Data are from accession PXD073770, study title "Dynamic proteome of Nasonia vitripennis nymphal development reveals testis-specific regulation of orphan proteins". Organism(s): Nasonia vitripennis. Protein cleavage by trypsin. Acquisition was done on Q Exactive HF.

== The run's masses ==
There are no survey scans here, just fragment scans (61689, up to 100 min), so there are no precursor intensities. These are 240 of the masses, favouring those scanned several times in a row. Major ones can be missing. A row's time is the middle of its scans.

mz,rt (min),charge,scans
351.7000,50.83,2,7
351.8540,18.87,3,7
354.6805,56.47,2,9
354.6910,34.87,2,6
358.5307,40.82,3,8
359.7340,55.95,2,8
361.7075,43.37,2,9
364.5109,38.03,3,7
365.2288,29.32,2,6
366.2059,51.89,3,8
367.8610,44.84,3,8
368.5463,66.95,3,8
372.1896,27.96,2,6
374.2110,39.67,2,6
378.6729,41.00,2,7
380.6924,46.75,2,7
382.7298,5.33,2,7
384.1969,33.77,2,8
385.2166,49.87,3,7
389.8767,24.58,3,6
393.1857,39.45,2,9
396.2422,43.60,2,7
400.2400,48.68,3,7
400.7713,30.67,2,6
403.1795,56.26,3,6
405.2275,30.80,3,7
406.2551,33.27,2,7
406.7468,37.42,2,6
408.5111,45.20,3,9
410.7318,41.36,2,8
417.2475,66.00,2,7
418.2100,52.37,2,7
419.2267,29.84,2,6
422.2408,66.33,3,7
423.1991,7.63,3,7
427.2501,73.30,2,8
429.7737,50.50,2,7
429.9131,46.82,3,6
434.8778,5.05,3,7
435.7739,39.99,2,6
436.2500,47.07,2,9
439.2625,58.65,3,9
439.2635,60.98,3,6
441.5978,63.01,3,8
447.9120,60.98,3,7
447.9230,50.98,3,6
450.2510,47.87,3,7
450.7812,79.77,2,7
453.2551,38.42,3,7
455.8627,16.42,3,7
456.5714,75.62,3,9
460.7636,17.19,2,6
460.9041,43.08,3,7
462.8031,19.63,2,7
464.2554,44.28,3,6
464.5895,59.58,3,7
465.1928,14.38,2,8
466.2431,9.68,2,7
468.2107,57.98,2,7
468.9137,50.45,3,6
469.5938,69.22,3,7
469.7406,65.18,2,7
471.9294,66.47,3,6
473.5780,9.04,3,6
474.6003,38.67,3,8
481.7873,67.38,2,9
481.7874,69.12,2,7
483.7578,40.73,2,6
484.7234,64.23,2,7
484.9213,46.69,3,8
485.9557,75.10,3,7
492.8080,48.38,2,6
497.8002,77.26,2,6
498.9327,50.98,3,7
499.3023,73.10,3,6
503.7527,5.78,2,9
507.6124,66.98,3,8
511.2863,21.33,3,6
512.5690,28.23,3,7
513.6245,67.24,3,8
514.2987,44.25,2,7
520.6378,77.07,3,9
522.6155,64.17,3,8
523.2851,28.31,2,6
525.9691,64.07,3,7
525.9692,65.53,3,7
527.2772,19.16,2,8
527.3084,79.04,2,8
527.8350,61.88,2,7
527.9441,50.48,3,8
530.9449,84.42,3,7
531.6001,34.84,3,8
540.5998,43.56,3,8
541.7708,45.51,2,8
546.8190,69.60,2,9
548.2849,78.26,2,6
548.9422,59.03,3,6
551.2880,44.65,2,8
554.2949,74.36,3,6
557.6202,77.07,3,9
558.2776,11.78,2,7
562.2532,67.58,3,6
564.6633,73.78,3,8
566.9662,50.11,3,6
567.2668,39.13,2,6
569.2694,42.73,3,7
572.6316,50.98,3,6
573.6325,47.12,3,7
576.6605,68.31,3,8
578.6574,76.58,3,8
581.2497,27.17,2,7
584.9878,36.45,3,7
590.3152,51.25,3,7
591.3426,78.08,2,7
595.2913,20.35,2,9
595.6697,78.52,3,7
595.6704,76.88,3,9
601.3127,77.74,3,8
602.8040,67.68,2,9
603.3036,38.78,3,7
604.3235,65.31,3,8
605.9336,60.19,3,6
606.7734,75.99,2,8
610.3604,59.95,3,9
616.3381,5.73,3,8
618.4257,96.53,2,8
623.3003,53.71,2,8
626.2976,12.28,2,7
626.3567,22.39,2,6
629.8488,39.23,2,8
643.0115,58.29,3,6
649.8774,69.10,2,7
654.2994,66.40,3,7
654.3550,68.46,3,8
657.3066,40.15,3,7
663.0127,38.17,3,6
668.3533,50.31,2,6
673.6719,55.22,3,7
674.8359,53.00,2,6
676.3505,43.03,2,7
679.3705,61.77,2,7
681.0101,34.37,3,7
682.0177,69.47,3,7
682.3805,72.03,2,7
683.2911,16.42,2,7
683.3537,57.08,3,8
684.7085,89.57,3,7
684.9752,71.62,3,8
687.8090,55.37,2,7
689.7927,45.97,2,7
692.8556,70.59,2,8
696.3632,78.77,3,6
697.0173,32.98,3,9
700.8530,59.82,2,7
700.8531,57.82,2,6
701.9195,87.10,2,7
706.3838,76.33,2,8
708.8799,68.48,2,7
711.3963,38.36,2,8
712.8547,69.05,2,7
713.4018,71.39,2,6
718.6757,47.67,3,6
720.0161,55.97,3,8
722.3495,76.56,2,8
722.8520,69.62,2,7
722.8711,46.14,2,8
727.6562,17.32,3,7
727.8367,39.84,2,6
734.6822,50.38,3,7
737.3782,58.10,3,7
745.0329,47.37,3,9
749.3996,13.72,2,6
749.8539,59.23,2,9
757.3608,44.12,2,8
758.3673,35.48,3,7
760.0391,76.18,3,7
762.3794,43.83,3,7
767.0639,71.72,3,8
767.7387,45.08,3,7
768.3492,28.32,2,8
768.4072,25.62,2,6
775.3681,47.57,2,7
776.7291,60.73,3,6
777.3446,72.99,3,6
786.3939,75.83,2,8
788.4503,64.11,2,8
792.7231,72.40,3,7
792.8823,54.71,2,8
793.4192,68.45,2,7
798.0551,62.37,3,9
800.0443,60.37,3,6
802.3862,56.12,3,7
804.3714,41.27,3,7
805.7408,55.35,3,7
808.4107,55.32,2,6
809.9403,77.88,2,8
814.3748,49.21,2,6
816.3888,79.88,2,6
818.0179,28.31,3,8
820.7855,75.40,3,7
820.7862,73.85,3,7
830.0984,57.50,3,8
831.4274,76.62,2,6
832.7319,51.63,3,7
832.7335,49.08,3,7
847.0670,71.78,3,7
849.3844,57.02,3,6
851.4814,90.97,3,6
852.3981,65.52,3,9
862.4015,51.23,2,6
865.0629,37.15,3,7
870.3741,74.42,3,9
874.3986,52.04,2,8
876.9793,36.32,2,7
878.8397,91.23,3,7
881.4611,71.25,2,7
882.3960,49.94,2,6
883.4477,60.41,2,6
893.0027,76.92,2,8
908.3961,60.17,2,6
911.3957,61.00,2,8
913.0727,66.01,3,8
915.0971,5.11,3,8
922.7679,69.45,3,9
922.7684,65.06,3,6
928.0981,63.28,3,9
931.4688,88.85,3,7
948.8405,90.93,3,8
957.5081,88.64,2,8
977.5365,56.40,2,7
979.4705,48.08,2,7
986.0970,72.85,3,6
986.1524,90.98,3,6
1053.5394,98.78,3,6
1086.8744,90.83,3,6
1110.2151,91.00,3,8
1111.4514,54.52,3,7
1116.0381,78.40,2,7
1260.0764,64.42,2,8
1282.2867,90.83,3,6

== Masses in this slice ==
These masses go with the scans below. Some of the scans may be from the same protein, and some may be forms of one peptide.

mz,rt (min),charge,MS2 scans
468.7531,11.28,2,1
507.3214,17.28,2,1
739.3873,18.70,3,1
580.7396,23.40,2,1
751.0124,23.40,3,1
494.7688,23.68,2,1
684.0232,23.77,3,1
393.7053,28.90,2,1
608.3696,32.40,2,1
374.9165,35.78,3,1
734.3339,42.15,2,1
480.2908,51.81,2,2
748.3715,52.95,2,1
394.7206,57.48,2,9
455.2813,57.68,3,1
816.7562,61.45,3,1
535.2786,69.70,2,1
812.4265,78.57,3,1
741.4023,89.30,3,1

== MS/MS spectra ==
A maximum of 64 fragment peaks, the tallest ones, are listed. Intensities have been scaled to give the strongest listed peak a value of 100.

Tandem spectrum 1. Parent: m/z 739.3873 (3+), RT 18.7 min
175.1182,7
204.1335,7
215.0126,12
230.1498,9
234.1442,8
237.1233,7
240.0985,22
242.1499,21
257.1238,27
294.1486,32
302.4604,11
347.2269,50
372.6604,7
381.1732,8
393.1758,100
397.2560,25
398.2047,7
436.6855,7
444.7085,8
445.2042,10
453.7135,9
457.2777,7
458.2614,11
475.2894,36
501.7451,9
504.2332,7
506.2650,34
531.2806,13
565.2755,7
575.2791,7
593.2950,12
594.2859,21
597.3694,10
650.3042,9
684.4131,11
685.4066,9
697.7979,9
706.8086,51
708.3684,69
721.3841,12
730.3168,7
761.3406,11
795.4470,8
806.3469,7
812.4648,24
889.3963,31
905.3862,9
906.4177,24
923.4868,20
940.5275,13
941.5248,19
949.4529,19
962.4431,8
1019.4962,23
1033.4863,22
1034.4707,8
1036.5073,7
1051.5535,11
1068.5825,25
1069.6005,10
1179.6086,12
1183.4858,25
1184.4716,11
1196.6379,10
Matches:
  QQHQQQQLQQQQSTVHIK isolated at M+1 (0.99)
From: FAM193 C-terminal domain-containing protein (A0A7M7QED0)
Peak labels: b2-NH3 at 240.0985, b2 at 257.1238, b6-NH3++ at 381.1732, y3 at 397.2560, b7-H2O++ at 444.7085, b7-NH3++ at 445.2042, b7++ at 453.7135, b8-NH3++ at 501.7451, b4-H2O at 504.2332, b9-H2O++ at 565.2755, y5 at 597.3694, b5 at 650.3042, y6 at 684.4131, b6-NH3 at 761.3406, y7-NH3 at 795.4470, y7 at 812.4648, b7-NH3 at 889.3963, b7 at 906.4177, y8-NH3 at 923.4868, y8 at 940.5275, y8 isotope at 941.5248, b8 at 1019.4962, y9-NH3 at 1051.5535, y9 at 1068.5825, y10-NH3 at 1179.6086, y10 at 1196.6379

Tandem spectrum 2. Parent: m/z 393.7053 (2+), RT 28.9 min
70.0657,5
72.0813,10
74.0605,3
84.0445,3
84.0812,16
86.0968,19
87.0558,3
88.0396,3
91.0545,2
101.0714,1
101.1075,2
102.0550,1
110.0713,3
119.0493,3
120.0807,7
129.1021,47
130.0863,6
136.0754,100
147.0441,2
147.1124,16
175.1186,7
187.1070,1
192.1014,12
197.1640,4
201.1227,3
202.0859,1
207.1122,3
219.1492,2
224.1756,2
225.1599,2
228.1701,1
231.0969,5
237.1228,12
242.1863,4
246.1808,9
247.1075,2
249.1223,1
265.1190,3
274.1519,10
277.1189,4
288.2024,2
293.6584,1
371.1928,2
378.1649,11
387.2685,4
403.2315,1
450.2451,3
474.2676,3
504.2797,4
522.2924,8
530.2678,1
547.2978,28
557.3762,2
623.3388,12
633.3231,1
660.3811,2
Matches: no confident match

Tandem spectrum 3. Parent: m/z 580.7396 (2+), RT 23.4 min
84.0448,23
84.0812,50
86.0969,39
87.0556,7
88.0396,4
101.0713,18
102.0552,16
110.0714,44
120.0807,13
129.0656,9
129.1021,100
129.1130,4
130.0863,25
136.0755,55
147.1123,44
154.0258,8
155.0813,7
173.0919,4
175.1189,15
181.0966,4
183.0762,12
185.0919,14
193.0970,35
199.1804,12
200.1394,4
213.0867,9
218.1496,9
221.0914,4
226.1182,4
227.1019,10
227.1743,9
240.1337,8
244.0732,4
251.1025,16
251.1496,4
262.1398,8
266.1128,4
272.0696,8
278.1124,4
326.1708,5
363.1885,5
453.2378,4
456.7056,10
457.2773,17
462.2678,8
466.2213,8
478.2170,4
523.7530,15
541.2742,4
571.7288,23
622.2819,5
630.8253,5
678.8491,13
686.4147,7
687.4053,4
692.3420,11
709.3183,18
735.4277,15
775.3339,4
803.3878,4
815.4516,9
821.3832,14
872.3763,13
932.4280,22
Matches:
  QC(cam)YSSC(cam)LDK (0.99)
From: FAM193 C-terminal domain-containing protein (A0A7M7QED0)
Peak labels: Imm-Q-NH3 at 84.0448, Imm-K-NH3 at 84.0812, Imm-L/I at 86.0969, Imm-D at 88.0396, a1 at 101.0713, y1-H2O at 129.1021, y1-NH3 at 130.0863, Imm-Y at 136.0755, y1 at 147.1123, y2 at 262.1398, b2-NH3 at 272.0696, precursor-H2O++ at 571.7288, y5 at 622.2819, y6 at 709.3183, y7 at 872.3763

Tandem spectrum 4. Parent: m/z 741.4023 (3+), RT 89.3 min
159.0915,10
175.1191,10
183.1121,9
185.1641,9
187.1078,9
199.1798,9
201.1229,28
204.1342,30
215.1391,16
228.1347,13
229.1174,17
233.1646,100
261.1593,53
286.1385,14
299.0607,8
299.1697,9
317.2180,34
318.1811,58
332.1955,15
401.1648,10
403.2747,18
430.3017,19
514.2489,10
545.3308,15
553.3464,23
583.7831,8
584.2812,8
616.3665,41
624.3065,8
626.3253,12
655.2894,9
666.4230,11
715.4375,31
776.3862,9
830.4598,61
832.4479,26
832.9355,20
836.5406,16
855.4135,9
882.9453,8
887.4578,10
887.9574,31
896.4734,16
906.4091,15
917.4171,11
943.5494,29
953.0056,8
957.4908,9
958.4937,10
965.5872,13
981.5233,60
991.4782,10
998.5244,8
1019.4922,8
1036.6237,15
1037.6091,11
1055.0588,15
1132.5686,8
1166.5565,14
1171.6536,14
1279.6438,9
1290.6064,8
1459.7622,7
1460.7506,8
Matches:
  LFGIQGFC(cam)KDLLDVADILGK (0.99)
From: GrpE protein homolog (100115704, A0A7M7G9P7)
Peak labels: y2-NH3 at 187.1078, internal-DL-CO at 201.1229, y2 at 204.1342, internal-DL at 229.1174, a2 at 233.1646, b2 at 261.1593, internal-DVA at 286.1385, internal-GIQ at 299.1697, y3 at 317.2180, b3 at 318.1811, internal-DVAD at 401.1648, y4 at 430.3017, y5 at 545.3308, b10++ at 583.7831, b10++ isotope at 584.2812, y6 at 616.3665, y7 at 715.4375, y8 at 830.4598, y15++ at 832.4479, y16-H2O++ at 887.4578, b16-H2O++ at 887.9574, y16++ at 896.4734, b8-NH3 at 906.4091, y9 at 943.5494, y17++ at 953.0056, y18++ at 981.5233, y19++ at 1055.0588, b10 at 1166.5565, y11 at 1171.6536, b11 at 1279.6438, y13 at 1459.7622

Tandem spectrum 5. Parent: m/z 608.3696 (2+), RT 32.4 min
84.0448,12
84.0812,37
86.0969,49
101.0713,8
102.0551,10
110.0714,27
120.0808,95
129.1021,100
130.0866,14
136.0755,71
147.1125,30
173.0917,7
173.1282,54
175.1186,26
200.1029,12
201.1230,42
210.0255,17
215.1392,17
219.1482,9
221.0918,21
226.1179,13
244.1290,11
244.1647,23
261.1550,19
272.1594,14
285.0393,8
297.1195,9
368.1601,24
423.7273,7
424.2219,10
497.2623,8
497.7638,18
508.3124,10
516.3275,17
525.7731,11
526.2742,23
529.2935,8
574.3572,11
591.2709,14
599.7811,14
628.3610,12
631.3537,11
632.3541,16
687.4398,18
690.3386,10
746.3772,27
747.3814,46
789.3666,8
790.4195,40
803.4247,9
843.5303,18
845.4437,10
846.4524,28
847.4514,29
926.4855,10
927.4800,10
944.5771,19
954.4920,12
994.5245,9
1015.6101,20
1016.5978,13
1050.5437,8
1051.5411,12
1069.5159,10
Matches:
  SLATGVLTTKPK (0.99)
From: Uncharacterized protein (A0A7M7PY46)
Peak labels: Imm-K-NH3 at 84.0812, Imm-L/I at 86.0969, y1-H2O at 129.1021, y1-NH3 at 130.0866, y1 at 147.1125, a2 at 173.1282, b2 at 201.1230, y2 at 244.1647, b3 at 272.1594, y10++ at 508.3124, b6 at 529.2935, y5 at 574.3572, y6 at 687.4398, y8 at 843.5303, y9 at 944.5771, y10 at 1015.6101
Probable co-eluting peptide: YGFVDDGGKVR, charge 2, m/z 606.80; its peaks: y1 at 175.1186, b2 at 221.0918, b3 at 368.1601, y5 at 516.3275, y6 at 631.3537, y7 at 746.3772, y8 at 845.4437

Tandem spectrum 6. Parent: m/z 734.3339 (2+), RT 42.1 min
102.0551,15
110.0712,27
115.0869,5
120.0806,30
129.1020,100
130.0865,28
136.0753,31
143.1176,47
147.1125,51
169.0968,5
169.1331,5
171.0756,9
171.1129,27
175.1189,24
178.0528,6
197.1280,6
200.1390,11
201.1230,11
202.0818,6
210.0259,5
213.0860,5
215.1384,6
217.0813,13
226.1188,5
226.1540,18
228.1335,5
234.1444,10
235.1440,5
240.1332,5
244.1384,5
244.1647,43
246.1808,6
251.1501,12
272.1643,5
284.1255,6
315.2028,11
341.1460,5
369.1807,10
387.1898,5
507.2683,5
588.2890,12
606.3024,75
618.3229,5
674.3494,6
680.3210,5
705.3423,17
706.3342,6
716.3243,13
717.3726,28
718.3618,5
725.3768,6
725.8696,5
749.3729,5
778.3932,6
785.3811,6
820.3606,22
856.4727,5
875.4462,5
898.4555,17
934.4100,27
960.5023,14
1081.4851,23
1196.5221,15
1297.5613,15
Matches:
  GITDFNDSTSDAPK (0.99)
From: Uncharacterized protein (A0A7M7PY46)
Peak labels: Imm-F at 120.0806, y1-H2O at 129.1020, y1-NH3 at 130.0865, a2 at 143.1176, y1 at 147.1125, b2 at 171.1129, y2-H2O at 226.1540, y2 at 244.1647, b3 at 272.1643, internal-DAP at 284.1255, y3 at 315.2028, b4-H2O at 369.1807, b4 at 387.1898, y7 at 705.3423, y8 at 820.3606, y9 at 934.4100, y10 at 1081.4851, y11 at 1196.5221, y12 at 1297.5613

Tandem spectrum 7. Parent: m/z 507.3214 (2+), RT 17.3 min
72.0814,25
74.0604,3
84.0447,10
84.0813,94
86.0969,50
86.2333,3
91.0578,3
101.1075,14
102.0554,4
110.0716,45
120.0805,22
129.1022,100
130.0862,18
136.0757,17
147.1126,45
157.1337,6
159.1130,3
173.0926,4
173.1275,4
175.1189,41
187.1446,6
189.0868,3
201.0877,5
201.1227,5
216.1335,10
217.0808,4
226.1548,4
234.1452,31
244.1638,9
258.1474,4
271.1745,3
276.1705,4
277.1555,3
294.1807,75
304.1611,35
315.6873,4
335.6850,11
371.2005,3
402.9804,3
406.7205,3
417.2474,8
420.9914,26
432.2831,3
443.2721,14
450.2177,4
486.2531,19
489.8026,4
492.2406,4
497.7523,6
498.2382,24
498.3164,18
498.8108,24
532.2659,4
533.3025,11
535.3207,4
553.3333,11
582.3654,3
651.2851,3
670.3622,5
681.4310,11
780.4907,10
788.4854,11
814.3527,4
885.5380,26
Matches:
  KPGTVVVVSK (0.99)
From: GrpE protein homolog (100115704, A0A7M7G9P7)
Peak labels: Imm-V at 72.0814, Imm-T at 74.0604, Imm-K-NH3 at 84.0813, a1 at 101.1075, y1-H2O at 129.1022, y1-NH3 at 130.0862, y1 at 147.1126, y2-H2O at 216.1335, b2 at 226.1548, y2 at 234.1452, y4 at 432.2831, y9++ at 443.2721, precursor-H2O++ at 498.3164, precursor-NH3++ at 498.8108, internal-PGTVVV at 553.3333, b6 at 582.3654, b7 at 681.4310, b8 at 780.4907, y8 at 788.4854, y9 at 885.5380

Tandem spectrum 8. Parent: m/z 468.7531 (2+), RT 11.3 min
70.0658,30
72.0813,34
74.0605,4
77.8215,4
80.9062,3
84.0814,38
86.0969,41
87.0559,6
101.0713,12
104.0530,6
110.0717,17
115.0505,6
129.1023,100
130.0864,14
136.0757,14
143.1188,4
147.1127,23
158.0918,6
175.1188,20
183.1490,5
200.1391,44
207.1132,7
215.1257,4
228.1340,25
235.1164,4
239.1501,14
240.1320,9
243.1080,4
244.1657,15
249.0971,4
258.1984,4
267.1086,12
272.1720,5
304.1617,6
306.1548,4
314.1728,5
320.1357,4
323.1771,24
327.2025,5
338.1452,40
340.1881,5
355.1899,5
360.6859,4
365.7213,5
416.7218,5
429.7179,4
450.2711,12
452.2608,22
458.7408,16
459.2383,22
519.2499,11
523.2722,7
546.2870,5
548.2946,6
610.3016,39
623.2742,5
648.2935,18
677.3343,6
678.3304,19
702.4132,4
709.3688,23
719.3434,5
Matches:
  NLVSHNPR (0.99)
From: Uncharacterized protein (A0A7M7PY46)
Peak labels: Imm-P at 70.0658, Imm-V at 72.0813, Imm-L/I at 86.0969, a1 at 87.0559, Imm-H at 110.0717, y1-NH3 at 158.0918, y1 at 175.1188, a2 at 200.1391, b2 at 228.1340, y2 at 272.1720, b3 at 327.2025, y6++ at 355.1899, y4 at 523.2722, y5 at 610.3016, y6 at 709.3688

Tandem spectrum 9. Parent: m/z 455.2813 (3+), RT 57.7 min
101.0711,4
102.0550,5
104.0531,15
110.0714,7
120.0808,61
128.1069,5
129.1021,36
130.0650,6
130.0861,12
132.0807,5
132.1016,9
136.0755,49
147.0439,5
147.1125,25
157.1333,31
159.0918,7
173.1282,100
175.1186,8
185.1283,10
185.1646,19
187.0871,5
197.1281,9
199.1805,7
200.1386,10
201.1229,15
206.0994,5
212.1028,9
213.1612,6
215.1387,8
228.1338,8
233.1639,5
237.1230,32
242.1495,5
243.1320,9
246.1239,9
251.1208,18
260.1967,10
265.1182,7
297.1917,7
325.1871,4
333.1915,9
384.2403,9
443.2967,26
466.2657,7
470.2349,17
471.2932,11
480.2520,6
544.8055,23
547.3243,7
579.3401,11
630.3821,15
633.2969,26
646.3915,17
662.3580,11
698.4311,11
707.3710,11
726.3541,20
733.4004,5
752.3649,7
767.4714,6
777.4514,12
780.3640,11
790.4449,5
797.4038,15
Matches:
  QLLELPNIPAKK (0.90)
From: Uncharacterized protein (A0A7M7PY46)
Peak labels: a1 at 101.0711, Imm-E at 102.0550, y1-H2O at 129.1021, y1-NH3 at 130.0861, y1 at 147.1125, b2 at 242.1495, y7++ at 384.2403, y4 at 443.2967, b4-H2O at 466.2657, y7 at 767.4714, b7-H2O at 790.4449

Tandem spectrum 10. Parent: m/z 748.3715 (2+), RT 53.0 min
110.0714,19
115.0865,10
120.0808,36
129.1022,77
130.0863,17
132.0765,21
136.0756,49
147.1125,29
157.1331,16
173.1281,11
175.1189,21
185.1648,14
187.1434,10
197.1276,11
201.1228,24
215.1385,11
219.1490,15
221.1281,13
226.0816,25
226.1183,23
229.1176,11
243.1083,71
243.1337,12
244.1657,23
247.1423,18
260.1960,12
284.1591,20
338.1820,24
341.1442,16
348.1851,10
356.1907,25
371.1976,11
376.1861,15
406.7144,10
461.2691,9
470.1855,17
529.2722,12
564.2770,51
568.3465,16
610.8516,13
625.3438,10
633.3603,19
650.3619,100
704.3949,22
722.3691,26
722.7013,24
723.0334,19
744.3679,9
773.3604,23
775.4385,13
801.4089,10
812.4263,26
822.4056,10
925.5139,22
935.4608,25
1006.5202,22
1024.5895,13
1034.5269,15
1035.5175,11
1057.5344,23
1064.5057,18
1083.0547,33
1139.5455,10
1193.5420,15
Matches: unidentified
A peptide near this m/z would explain some peaks: STLEEC(cam)AATALNSK, charge 2, m/z 747.86; its peaks: y1 at 147.1125, y3 at 348.1851, y4 at 461.2691, y6 at 633.3603, y7 at 704.3949, y9 at 935.4608, y10 at 1064.5057, y11 at 1193.5420

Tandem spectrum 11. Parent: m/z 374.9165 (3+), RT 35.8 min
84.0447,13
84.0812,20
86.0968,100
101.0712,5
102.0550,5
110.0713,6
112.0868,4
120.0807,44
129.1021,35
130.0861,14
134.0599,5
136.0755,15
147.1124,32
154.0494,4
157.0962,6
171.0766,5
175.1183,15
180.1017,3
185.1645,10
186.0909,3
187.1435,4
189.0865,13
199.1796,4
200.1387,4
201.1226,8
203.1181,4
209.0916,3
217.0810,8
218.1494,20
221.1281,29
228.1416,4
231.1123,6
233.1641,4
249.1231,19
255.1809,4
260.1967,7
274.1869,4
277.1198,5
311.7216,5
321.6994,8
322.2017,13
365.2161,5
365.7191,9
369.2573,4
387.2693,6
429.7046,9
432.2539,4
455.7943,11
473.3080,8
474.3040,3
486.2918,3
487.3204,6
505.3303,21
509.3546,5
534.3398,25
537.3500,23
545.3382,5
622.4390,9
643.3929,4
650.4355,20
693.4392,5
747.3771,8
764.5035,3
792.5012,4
Matches:
  IVRPALVGVAK (0.99)
From: GrpE protein homolog (100115704, A0A7M7G9P7)
Peak labels: Imm-K-NH3 at 84.0812, Imm-L/I at 86.0968, Imm-R-NH3 at 112.0868, y1-H2O at 129.1021, y1-NH3 at 130.0861, y1 at 147.1124, a2 at 185.1645, y2-H2O at 200.1387, y2-NH3 at 201.1226, y2 at 218.1494, b3 at 369.2573, y9++ at 455.7943, y5 at 473.3080, y10++ at 505.3303, a5 at 509.3546, b5 at 537.3500, a6 at 622.4390, b6 at 650.4355

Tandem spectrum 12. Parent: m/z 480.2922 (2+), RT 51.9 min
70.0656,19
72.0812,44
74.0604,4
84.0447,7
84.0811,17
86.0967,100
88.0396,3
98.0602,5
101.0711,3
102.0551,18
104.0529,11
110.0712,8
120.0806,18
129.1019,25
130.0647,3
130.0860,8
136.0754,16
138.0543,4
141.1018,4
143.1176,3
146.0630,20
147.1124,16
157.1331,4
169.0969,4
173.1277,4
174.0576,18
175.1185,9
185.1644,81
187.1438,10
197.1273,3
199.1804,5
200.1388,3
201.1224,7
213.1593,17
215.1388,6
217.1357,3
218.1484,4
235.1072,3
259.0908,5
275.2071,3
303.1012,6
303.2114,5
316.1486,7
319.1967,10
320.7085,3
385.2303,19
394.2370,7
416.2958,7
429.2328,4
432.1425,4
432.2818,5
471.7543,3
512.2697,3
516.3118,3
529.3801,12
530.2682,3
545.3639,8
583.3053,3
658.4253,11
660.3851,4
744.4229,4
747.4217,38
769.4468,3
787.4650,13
Matches:
  VISDILTAK (0.99)
From: IST1 homolog (100115002, A0A7M7LK04)
Peak labels: Imm-V at 72.0812, Imm-T at 74.0604, Imm-K-NH3 at 84.0811, Imm-L/I at 86.0967, Imm-D at 88.0396, y1-H2O at 129.1019, y1-NH3 at 130.0860, y1 at 147.1124, a2 at 185.1644, internal-LT-CO at 187.1438, internal-LT-H2O at 197.1273, y2-H2O at 200.1388, y2-NH3 at 201.1224, b2 at 213.1593, internal-LT at 215.1388, y2 at 218.1484, internal-ISD at 316.1486, y3 at 319.1967, internal-ISDI at 429.2328, y4 at 432.2818, y5 at 545.3639, y6 at 660.3851, y7 at 747.4217

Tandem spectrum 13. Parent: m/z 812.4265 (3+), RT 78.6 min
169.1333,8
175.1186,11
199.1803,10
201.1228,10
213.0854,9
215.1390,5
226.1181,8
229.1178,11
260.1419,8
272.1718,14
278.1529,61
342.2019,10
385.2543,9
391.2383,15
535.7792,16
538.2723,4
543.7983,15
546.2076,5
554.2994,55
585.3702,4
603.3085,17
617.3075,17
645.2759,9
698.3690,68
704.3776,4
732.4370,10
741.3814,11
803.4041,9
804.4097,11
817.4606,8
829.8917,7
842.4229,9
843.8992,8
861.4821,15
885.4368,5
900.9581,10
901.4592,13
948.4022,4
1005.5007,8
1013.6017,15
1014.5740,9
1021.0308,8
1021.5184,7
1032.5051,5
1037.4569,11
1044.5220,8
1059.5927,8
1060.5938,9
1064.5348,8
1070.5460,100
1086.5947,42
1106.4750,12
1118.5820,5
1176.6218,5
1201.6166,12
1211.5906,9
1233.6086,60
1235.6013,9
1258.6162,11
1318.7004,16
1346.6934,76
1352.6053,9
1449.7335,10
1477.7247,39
Matches:
  KLNSEITEEVDYPVLIEESVK isolated at M+1 (0.60)
From: Uncharacterized protein (A0A7M7PY46), if the peptide is right
Peak labels: b5-H2O at 554.2994, y6 at 704.3776, y7 at 817.4606, y9 at 1013.6017, b9 at 1044.5220, b11 at 1258.6162

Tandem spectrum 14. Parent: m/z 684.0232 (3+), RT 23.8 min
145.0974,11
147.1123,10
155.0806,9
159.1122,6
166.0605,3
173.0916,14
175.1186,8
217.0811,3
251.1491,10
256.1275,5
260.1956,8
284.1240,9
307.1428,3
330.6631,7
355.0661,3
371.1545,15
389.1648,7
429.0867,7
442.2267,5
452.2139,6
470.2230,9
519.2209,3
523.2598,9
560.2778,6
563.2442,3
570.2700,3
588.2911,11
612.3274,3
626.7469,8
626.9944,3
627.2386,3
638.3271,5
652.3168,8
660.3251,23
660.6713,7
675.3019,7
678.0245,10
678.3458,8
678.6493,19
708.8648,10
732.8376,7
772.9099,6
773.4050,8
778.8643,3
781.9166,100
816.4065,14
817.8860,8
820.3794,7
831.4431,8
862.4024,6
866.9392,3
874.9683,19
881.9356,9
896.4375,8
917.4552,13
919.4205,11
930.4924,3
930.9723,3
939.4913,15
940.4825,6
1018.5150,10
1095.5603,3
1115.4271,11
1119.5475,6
Matches:
  ATESVPKDEISERNPHLK (0.90)
From: GrpE protein homolog (100115704, A0A7M7G9P7)
Peak labels: a2 at 145.0974, y1 at 147.1123, b2-H2O at 155.0806, b2 at 173.0916, internal-ES at 217.0811, internal-HL at 251.1491, y2 at 260.1956, b3-H2O at 284.1240, b4-H2O at 371.1545, b4 at 389.1648, b5-H2O at 470.2230, precursor-H2O+++ at 678.0245, precursor-NH3+++ at 678.3458, y13-H2O++ at 772.9099, y13-NH3++ at 773.4050, y13++ at 781.9166, y14++ at 831.4431, y15++ at 874.9683, y16-H2O++ at 930.4924, y16-NH3++ at 930.9723, y16++ at 939.4913

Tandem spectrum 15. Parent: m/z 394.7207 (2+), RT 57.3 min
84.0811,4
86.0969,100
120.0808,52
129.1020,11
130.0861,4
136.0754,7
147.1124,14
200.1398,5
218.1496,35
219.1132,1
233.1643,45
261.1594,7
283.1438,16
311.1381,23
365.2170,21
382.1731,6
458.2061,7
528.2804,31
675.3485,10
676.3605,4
Matches: unidentified

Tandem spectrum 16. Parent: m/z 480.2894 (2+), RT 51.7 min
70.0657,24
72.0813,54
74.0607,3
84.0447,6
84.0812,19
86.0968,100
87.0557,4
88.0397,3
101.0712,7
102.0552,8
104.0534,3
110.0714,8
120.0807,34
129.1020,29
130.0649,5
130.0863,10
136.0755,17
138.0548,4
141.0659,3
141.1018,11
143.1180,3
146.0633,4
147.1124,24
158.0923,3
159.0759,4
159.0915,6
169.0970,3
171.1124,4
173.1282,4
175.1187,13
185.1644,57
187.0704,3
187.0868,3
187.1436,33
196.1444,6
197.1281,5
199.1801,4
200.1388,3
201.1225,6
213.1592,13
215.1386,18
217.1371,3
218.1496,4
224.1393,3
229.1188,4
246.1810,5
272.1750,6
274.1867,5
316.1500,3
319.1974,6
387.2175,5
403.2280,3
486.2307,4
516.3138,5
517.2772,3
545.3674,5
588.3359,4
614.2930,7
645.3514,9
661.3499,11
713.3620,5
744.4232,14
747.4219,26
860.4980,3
Same precursor as scan 12 and at about the same time. The peaks in common include that scan's b2, y1, y2, y3, y5 and y7.
Matches:
  VISDILTAK (0.90)
From: IST1 homolog (100115002, A0A7M7LK04)
Peak labels: Imm-V at 72.0813, Imm-T at 74.0607, Imm-K-NH3 at 84.0812, Imm-L/I at 86.0968, Imm-D at 88.0397, y1-H2O at 129.1020, y1-NH3 at 130.0863, y1 at 147.1124, a2 at 185.1644, internal-LT-CO at 187.1436, internal-LT-H2O at 197.1281, y2-H2O at 200.1388, y2-NH3 at 201.1225, b2 at 213.1592, internal-LT at 215.1386, y2 at 218.1496, internal-DI at 229.1188, internal-ISD at 316.1500, y3 at 319.1974, y5 at 545.3674, y7 at 747.4219

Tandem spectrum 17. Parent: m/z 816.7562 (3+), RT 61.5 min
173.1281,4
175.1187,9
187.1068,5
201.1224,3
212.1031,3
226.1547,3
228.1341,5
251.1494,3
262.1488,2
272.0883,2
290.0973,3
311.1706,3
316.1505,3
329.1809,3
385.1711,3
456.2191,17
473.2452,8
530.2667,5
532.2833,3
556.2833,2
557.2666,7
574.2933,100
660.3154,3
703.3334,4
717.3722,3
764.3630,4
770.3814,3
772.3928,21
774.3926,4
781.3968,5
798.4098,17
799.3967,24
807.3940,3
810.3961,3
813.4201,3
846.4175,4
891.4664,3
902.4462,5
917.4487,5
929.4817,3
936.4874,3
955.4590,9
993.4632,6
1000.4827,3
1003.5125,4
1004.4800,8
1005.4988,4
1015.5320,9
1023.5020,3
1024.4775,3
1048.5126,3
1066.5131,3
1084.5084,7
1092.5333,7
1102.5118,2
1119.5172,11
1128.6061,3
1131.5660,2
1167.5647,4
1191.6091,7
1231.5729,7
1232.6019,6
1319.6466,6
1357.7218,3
Matches:
  SVDEIKTEIISLDSAEEESPKK isolated at M+1 (0.90)
From: Uncharacterized protein (A0A7M7PY46)
Peak labels: b2 at 187.1068, y12++ at 660.3154, y6 at 717.3722, y7 at 846.4175, b8 at 902.4462, y8 at 917.4487, y9 at 1004.4800, b9 at 1015.5320, y10-NH3 at 1102.5118, y10 at 1119.5172, b10 at 1128.6061, y11 at 1232.6019, y12 at 1319.6466

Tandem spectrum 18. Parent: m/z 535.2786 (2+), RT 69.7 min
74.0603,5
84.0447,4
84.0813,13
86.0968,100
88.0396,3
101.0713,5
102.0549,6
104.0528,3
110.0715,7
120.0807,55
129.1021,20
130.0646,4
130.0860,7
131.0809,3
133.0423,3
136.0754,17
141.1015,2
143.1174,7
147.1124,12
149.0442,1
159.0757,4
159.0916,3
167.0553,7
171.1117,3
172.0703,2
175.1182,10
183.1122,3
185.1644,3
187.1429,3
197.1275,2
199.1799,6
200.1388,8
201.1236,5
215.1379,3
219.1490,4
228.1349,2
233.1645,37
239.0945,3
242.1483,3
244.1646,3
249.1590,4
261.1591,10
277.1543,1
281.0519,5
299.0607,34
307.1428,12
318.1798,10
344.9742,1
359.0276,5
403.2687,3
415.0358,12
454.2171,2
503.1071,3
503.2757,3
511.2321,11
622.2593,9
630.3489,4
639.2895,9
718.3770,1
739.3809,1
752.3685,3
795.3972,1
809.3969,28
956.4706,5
Matches:
  LFGIQGFC(cam)K (0.99)
From: GrpE protein homolog (100115704, A0A7M7G9P7)
Peak labels: Imm-Q-NH3 at 84.0447, Imm-K-NH3 at 84.0813, Imm-L/I at 86.0968, Imm-Q at 101.0713, Imm-F at 120.0807, y1-H2O at 129.1021, y1-NH3 at 130.0860, Imm-C(cam) at 133.0423, internal-GI-CO at 143.1174, y1 at 147.1124, internal-GI at 171.1117, a2 at 233.1645, internal-IQ at 242.1483, b2 at 261.1591, y2 at 307.1428, b3 at 318.1798, y4 at 511.2321, y5-NH3 at 622.2593, y5 at 639.2895, y6 at 752.3685, y7 at 809.3969, y8 at 956.4706

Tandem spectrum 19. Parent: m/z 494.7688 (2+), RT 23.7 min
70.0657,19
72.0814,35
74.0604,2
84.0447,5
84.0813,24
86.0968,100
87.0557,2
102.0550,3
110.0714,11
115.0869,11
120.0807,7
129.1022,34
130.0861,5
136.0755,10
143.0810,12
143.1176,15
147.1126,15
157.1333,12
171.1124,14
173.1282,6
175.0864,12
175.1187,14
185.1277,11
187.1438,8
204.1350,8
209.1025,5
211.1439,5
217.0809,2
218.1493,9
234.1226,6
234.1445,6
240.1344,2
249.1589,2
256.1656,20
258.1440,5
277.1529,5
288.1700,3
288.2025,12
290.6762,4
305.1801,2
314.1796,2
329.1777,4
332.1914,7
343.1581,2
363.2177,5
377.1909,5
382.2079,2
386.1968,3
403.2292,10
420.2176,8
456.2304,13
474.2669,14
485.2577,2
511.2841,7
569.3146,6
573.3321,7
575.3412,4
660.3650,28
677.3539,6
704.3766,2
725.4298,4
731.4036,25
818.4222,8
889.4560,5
Matches:
  VANEVLESK (0.99)
From: Uncharacterized protein (A0A7M7PY46)
Peak labels: Imm-V at 72.0814, Imm-E-H2O at 84.0447, Imm-K-NH3 at 84.0813, Imm-L/I at 86.0968, Imm-N at 87.0557, Imm-E at 102.0550, y1-H2O at 129.1022, y1-NH3 at 130.0861, a2 at 143.1176, y1 at 147.1126, b2 at 171.1124, y2 at 234.1445, y5++ at 288.1700, internal-NEV at 343.1581, y5 at 575.3412, y6 at 704.3766, y7 at 818.4222, y8 at 889.4560
Probable co-eluting peptide: AAIASVAAQGK, charge 2, m/z 493.78; its peaks: b2 at 143.0810, y2 at 204.1350, b3 at 256.1656, y3 at 332.1914, y4 at 403.2292, y5 at 474.2669, y6 at 573.3321, y7 at 660.3650, y8 at 731.4036

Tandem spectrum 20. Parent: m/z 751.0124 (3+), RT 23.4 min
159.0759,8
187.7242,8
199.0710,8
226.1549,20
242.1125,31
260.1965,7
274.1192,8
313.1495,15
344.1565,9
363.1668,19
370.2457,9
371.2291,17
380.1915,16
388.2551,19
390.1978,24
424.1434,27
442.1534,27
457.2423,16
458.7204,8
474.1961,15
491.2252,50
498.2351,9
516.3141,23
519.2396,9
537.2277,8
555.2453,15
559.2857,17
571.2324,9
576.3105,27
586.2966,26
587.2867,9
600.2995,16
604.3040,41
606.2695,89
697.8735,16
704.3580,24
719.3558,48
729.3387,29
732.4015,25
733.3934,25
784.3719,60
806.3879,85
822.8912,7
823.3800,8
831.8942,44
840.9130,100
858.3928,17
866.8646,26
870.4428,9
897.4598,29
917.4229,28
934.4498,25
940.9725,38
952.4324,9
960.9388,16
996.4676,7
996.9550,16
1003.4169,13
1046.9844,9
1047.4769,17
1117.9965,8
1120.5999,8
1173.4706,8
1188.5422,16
Matches:
  GTTAEEPKSESAEQSLSENEK (0.99)
From: GrpE protein homolog (100115704, A0A7M7G9P7)
Peak labels: b2 at 159.0759, b3-H2O at 242.1125, b4-H2O at 313.1495, y3 at 390.1978, y8-H2O++ at 458.7204, y4 at 519.2396, b6-H2O at 571.2324, internal-PKSESA at 600.2995, y5 at 606.2695, y6 at 719.3558, y7 at 806.3879, y15-H2O++ at 822.8912, b16++ at 823.3800, y15++ at 831.8942, b17-NH3++ at 858.3928, y8-NH3 at 917.4229, y8 at 934.4498, y17-NH3++ at 952.4324, y17++ at 960.9388, y18++ at 996.4676, y19++ at 1046.9844, y19++ isotope at 1047.4769, b12 at 1188.5422

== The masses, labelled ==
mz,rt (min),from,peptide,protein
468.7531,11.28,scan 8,NLVSHNPR,Uncharacterized protein (A0A7M7PY46)
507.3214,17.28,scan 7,KPGTVVVVSK,GrpE protein homolog (A0A7M7G9P7)
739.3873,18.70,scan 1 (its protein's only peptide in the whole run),QQHQQQQLQQQQSTVHIK isolated at M+1,FAM193 C-terminal domain-containing protein (A0A7M7QED0) (rests on one peptide)
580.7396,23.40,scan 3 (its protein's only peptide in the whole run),QC(cam)YSSC(cam)LDK,FAM193 C-terminal domain-containing protein (A0A7M7QED0) (rests on one peptide)
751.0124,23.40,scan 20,GTTAEEPKSESAEQSLSENEK,GrpE protein homolog (A0A7M7G9P7)
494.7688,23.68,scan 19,VANEVLESK,Uncharacterized protein (A0A7M7PY46)
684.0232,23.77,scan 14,ATESVPKDEISERNPHLK,GrpE protein homolog (A0A7M7G9P7)
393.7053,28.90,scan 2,unknown,-
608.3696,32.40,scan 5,SLATGVLTTKPK,Uncharacterized protein (A0A7M7PY46)
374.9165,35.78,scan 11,IVRPALVGVAK,GrpE protein homolog (A0A7M7G9P7)
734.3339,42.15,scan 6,GITDFNDSTSDAPK,Uncharacterized protein (A0A7M7PY46)
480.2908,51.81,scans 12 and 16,VISDILTAK,IST1 homolog (A0A7M7LK04)
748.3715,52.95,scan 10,unknown,-
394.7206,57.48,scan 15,unknown,-
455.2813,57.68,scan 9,QLLELPNIPAKK,Uncharacterized protein (A0A7M7PY46)
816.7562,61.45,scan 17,SVDEIKTEIISLDSAEEESPKK isolated at M+1,Uncharacterized protein (A0A7M7PY46)
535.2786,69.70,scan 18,LFGIQGFC(cam)K,GrpE protein homolog (A0A7M7G9P7)
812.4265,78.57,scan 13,KLNSEITEEVDYPVLIEESVK isolated at M+1 (uncertain),"Uncharacterized protein (A0A7M7PY46), if the peptide is right"
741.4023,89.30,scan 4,LFGIQGFC(cam)KDLLDVADILGK,GrpE protein homolog (A0A7M7G9P7)

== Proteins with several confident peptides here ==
- Scans 1 and 3: 2 peptides of FAM193 C-terminal domain-containing protein (A0A7M7QED0). These scans cover residues 501-509 and 1264-1281 of its 1815 residues.
- Scans 4, 7, 11, 14, 18 and 20: 6 peptides of GrpE protein homolog (100115704, A0A7M7G9P7). These scans cover residues 46-66, 116-153, 202-211 and 220-230 of its 231 residues.
- Scans 5, 6, 8, 9, 17 and 19: 6 peptides of Uncharacterized protein (A0A7M7PY46). These scans cover residues 374-381, 401-414, 965-976, 994-1024 and 1225-1236 of its 1810 residues. Scan 13 may belong here too.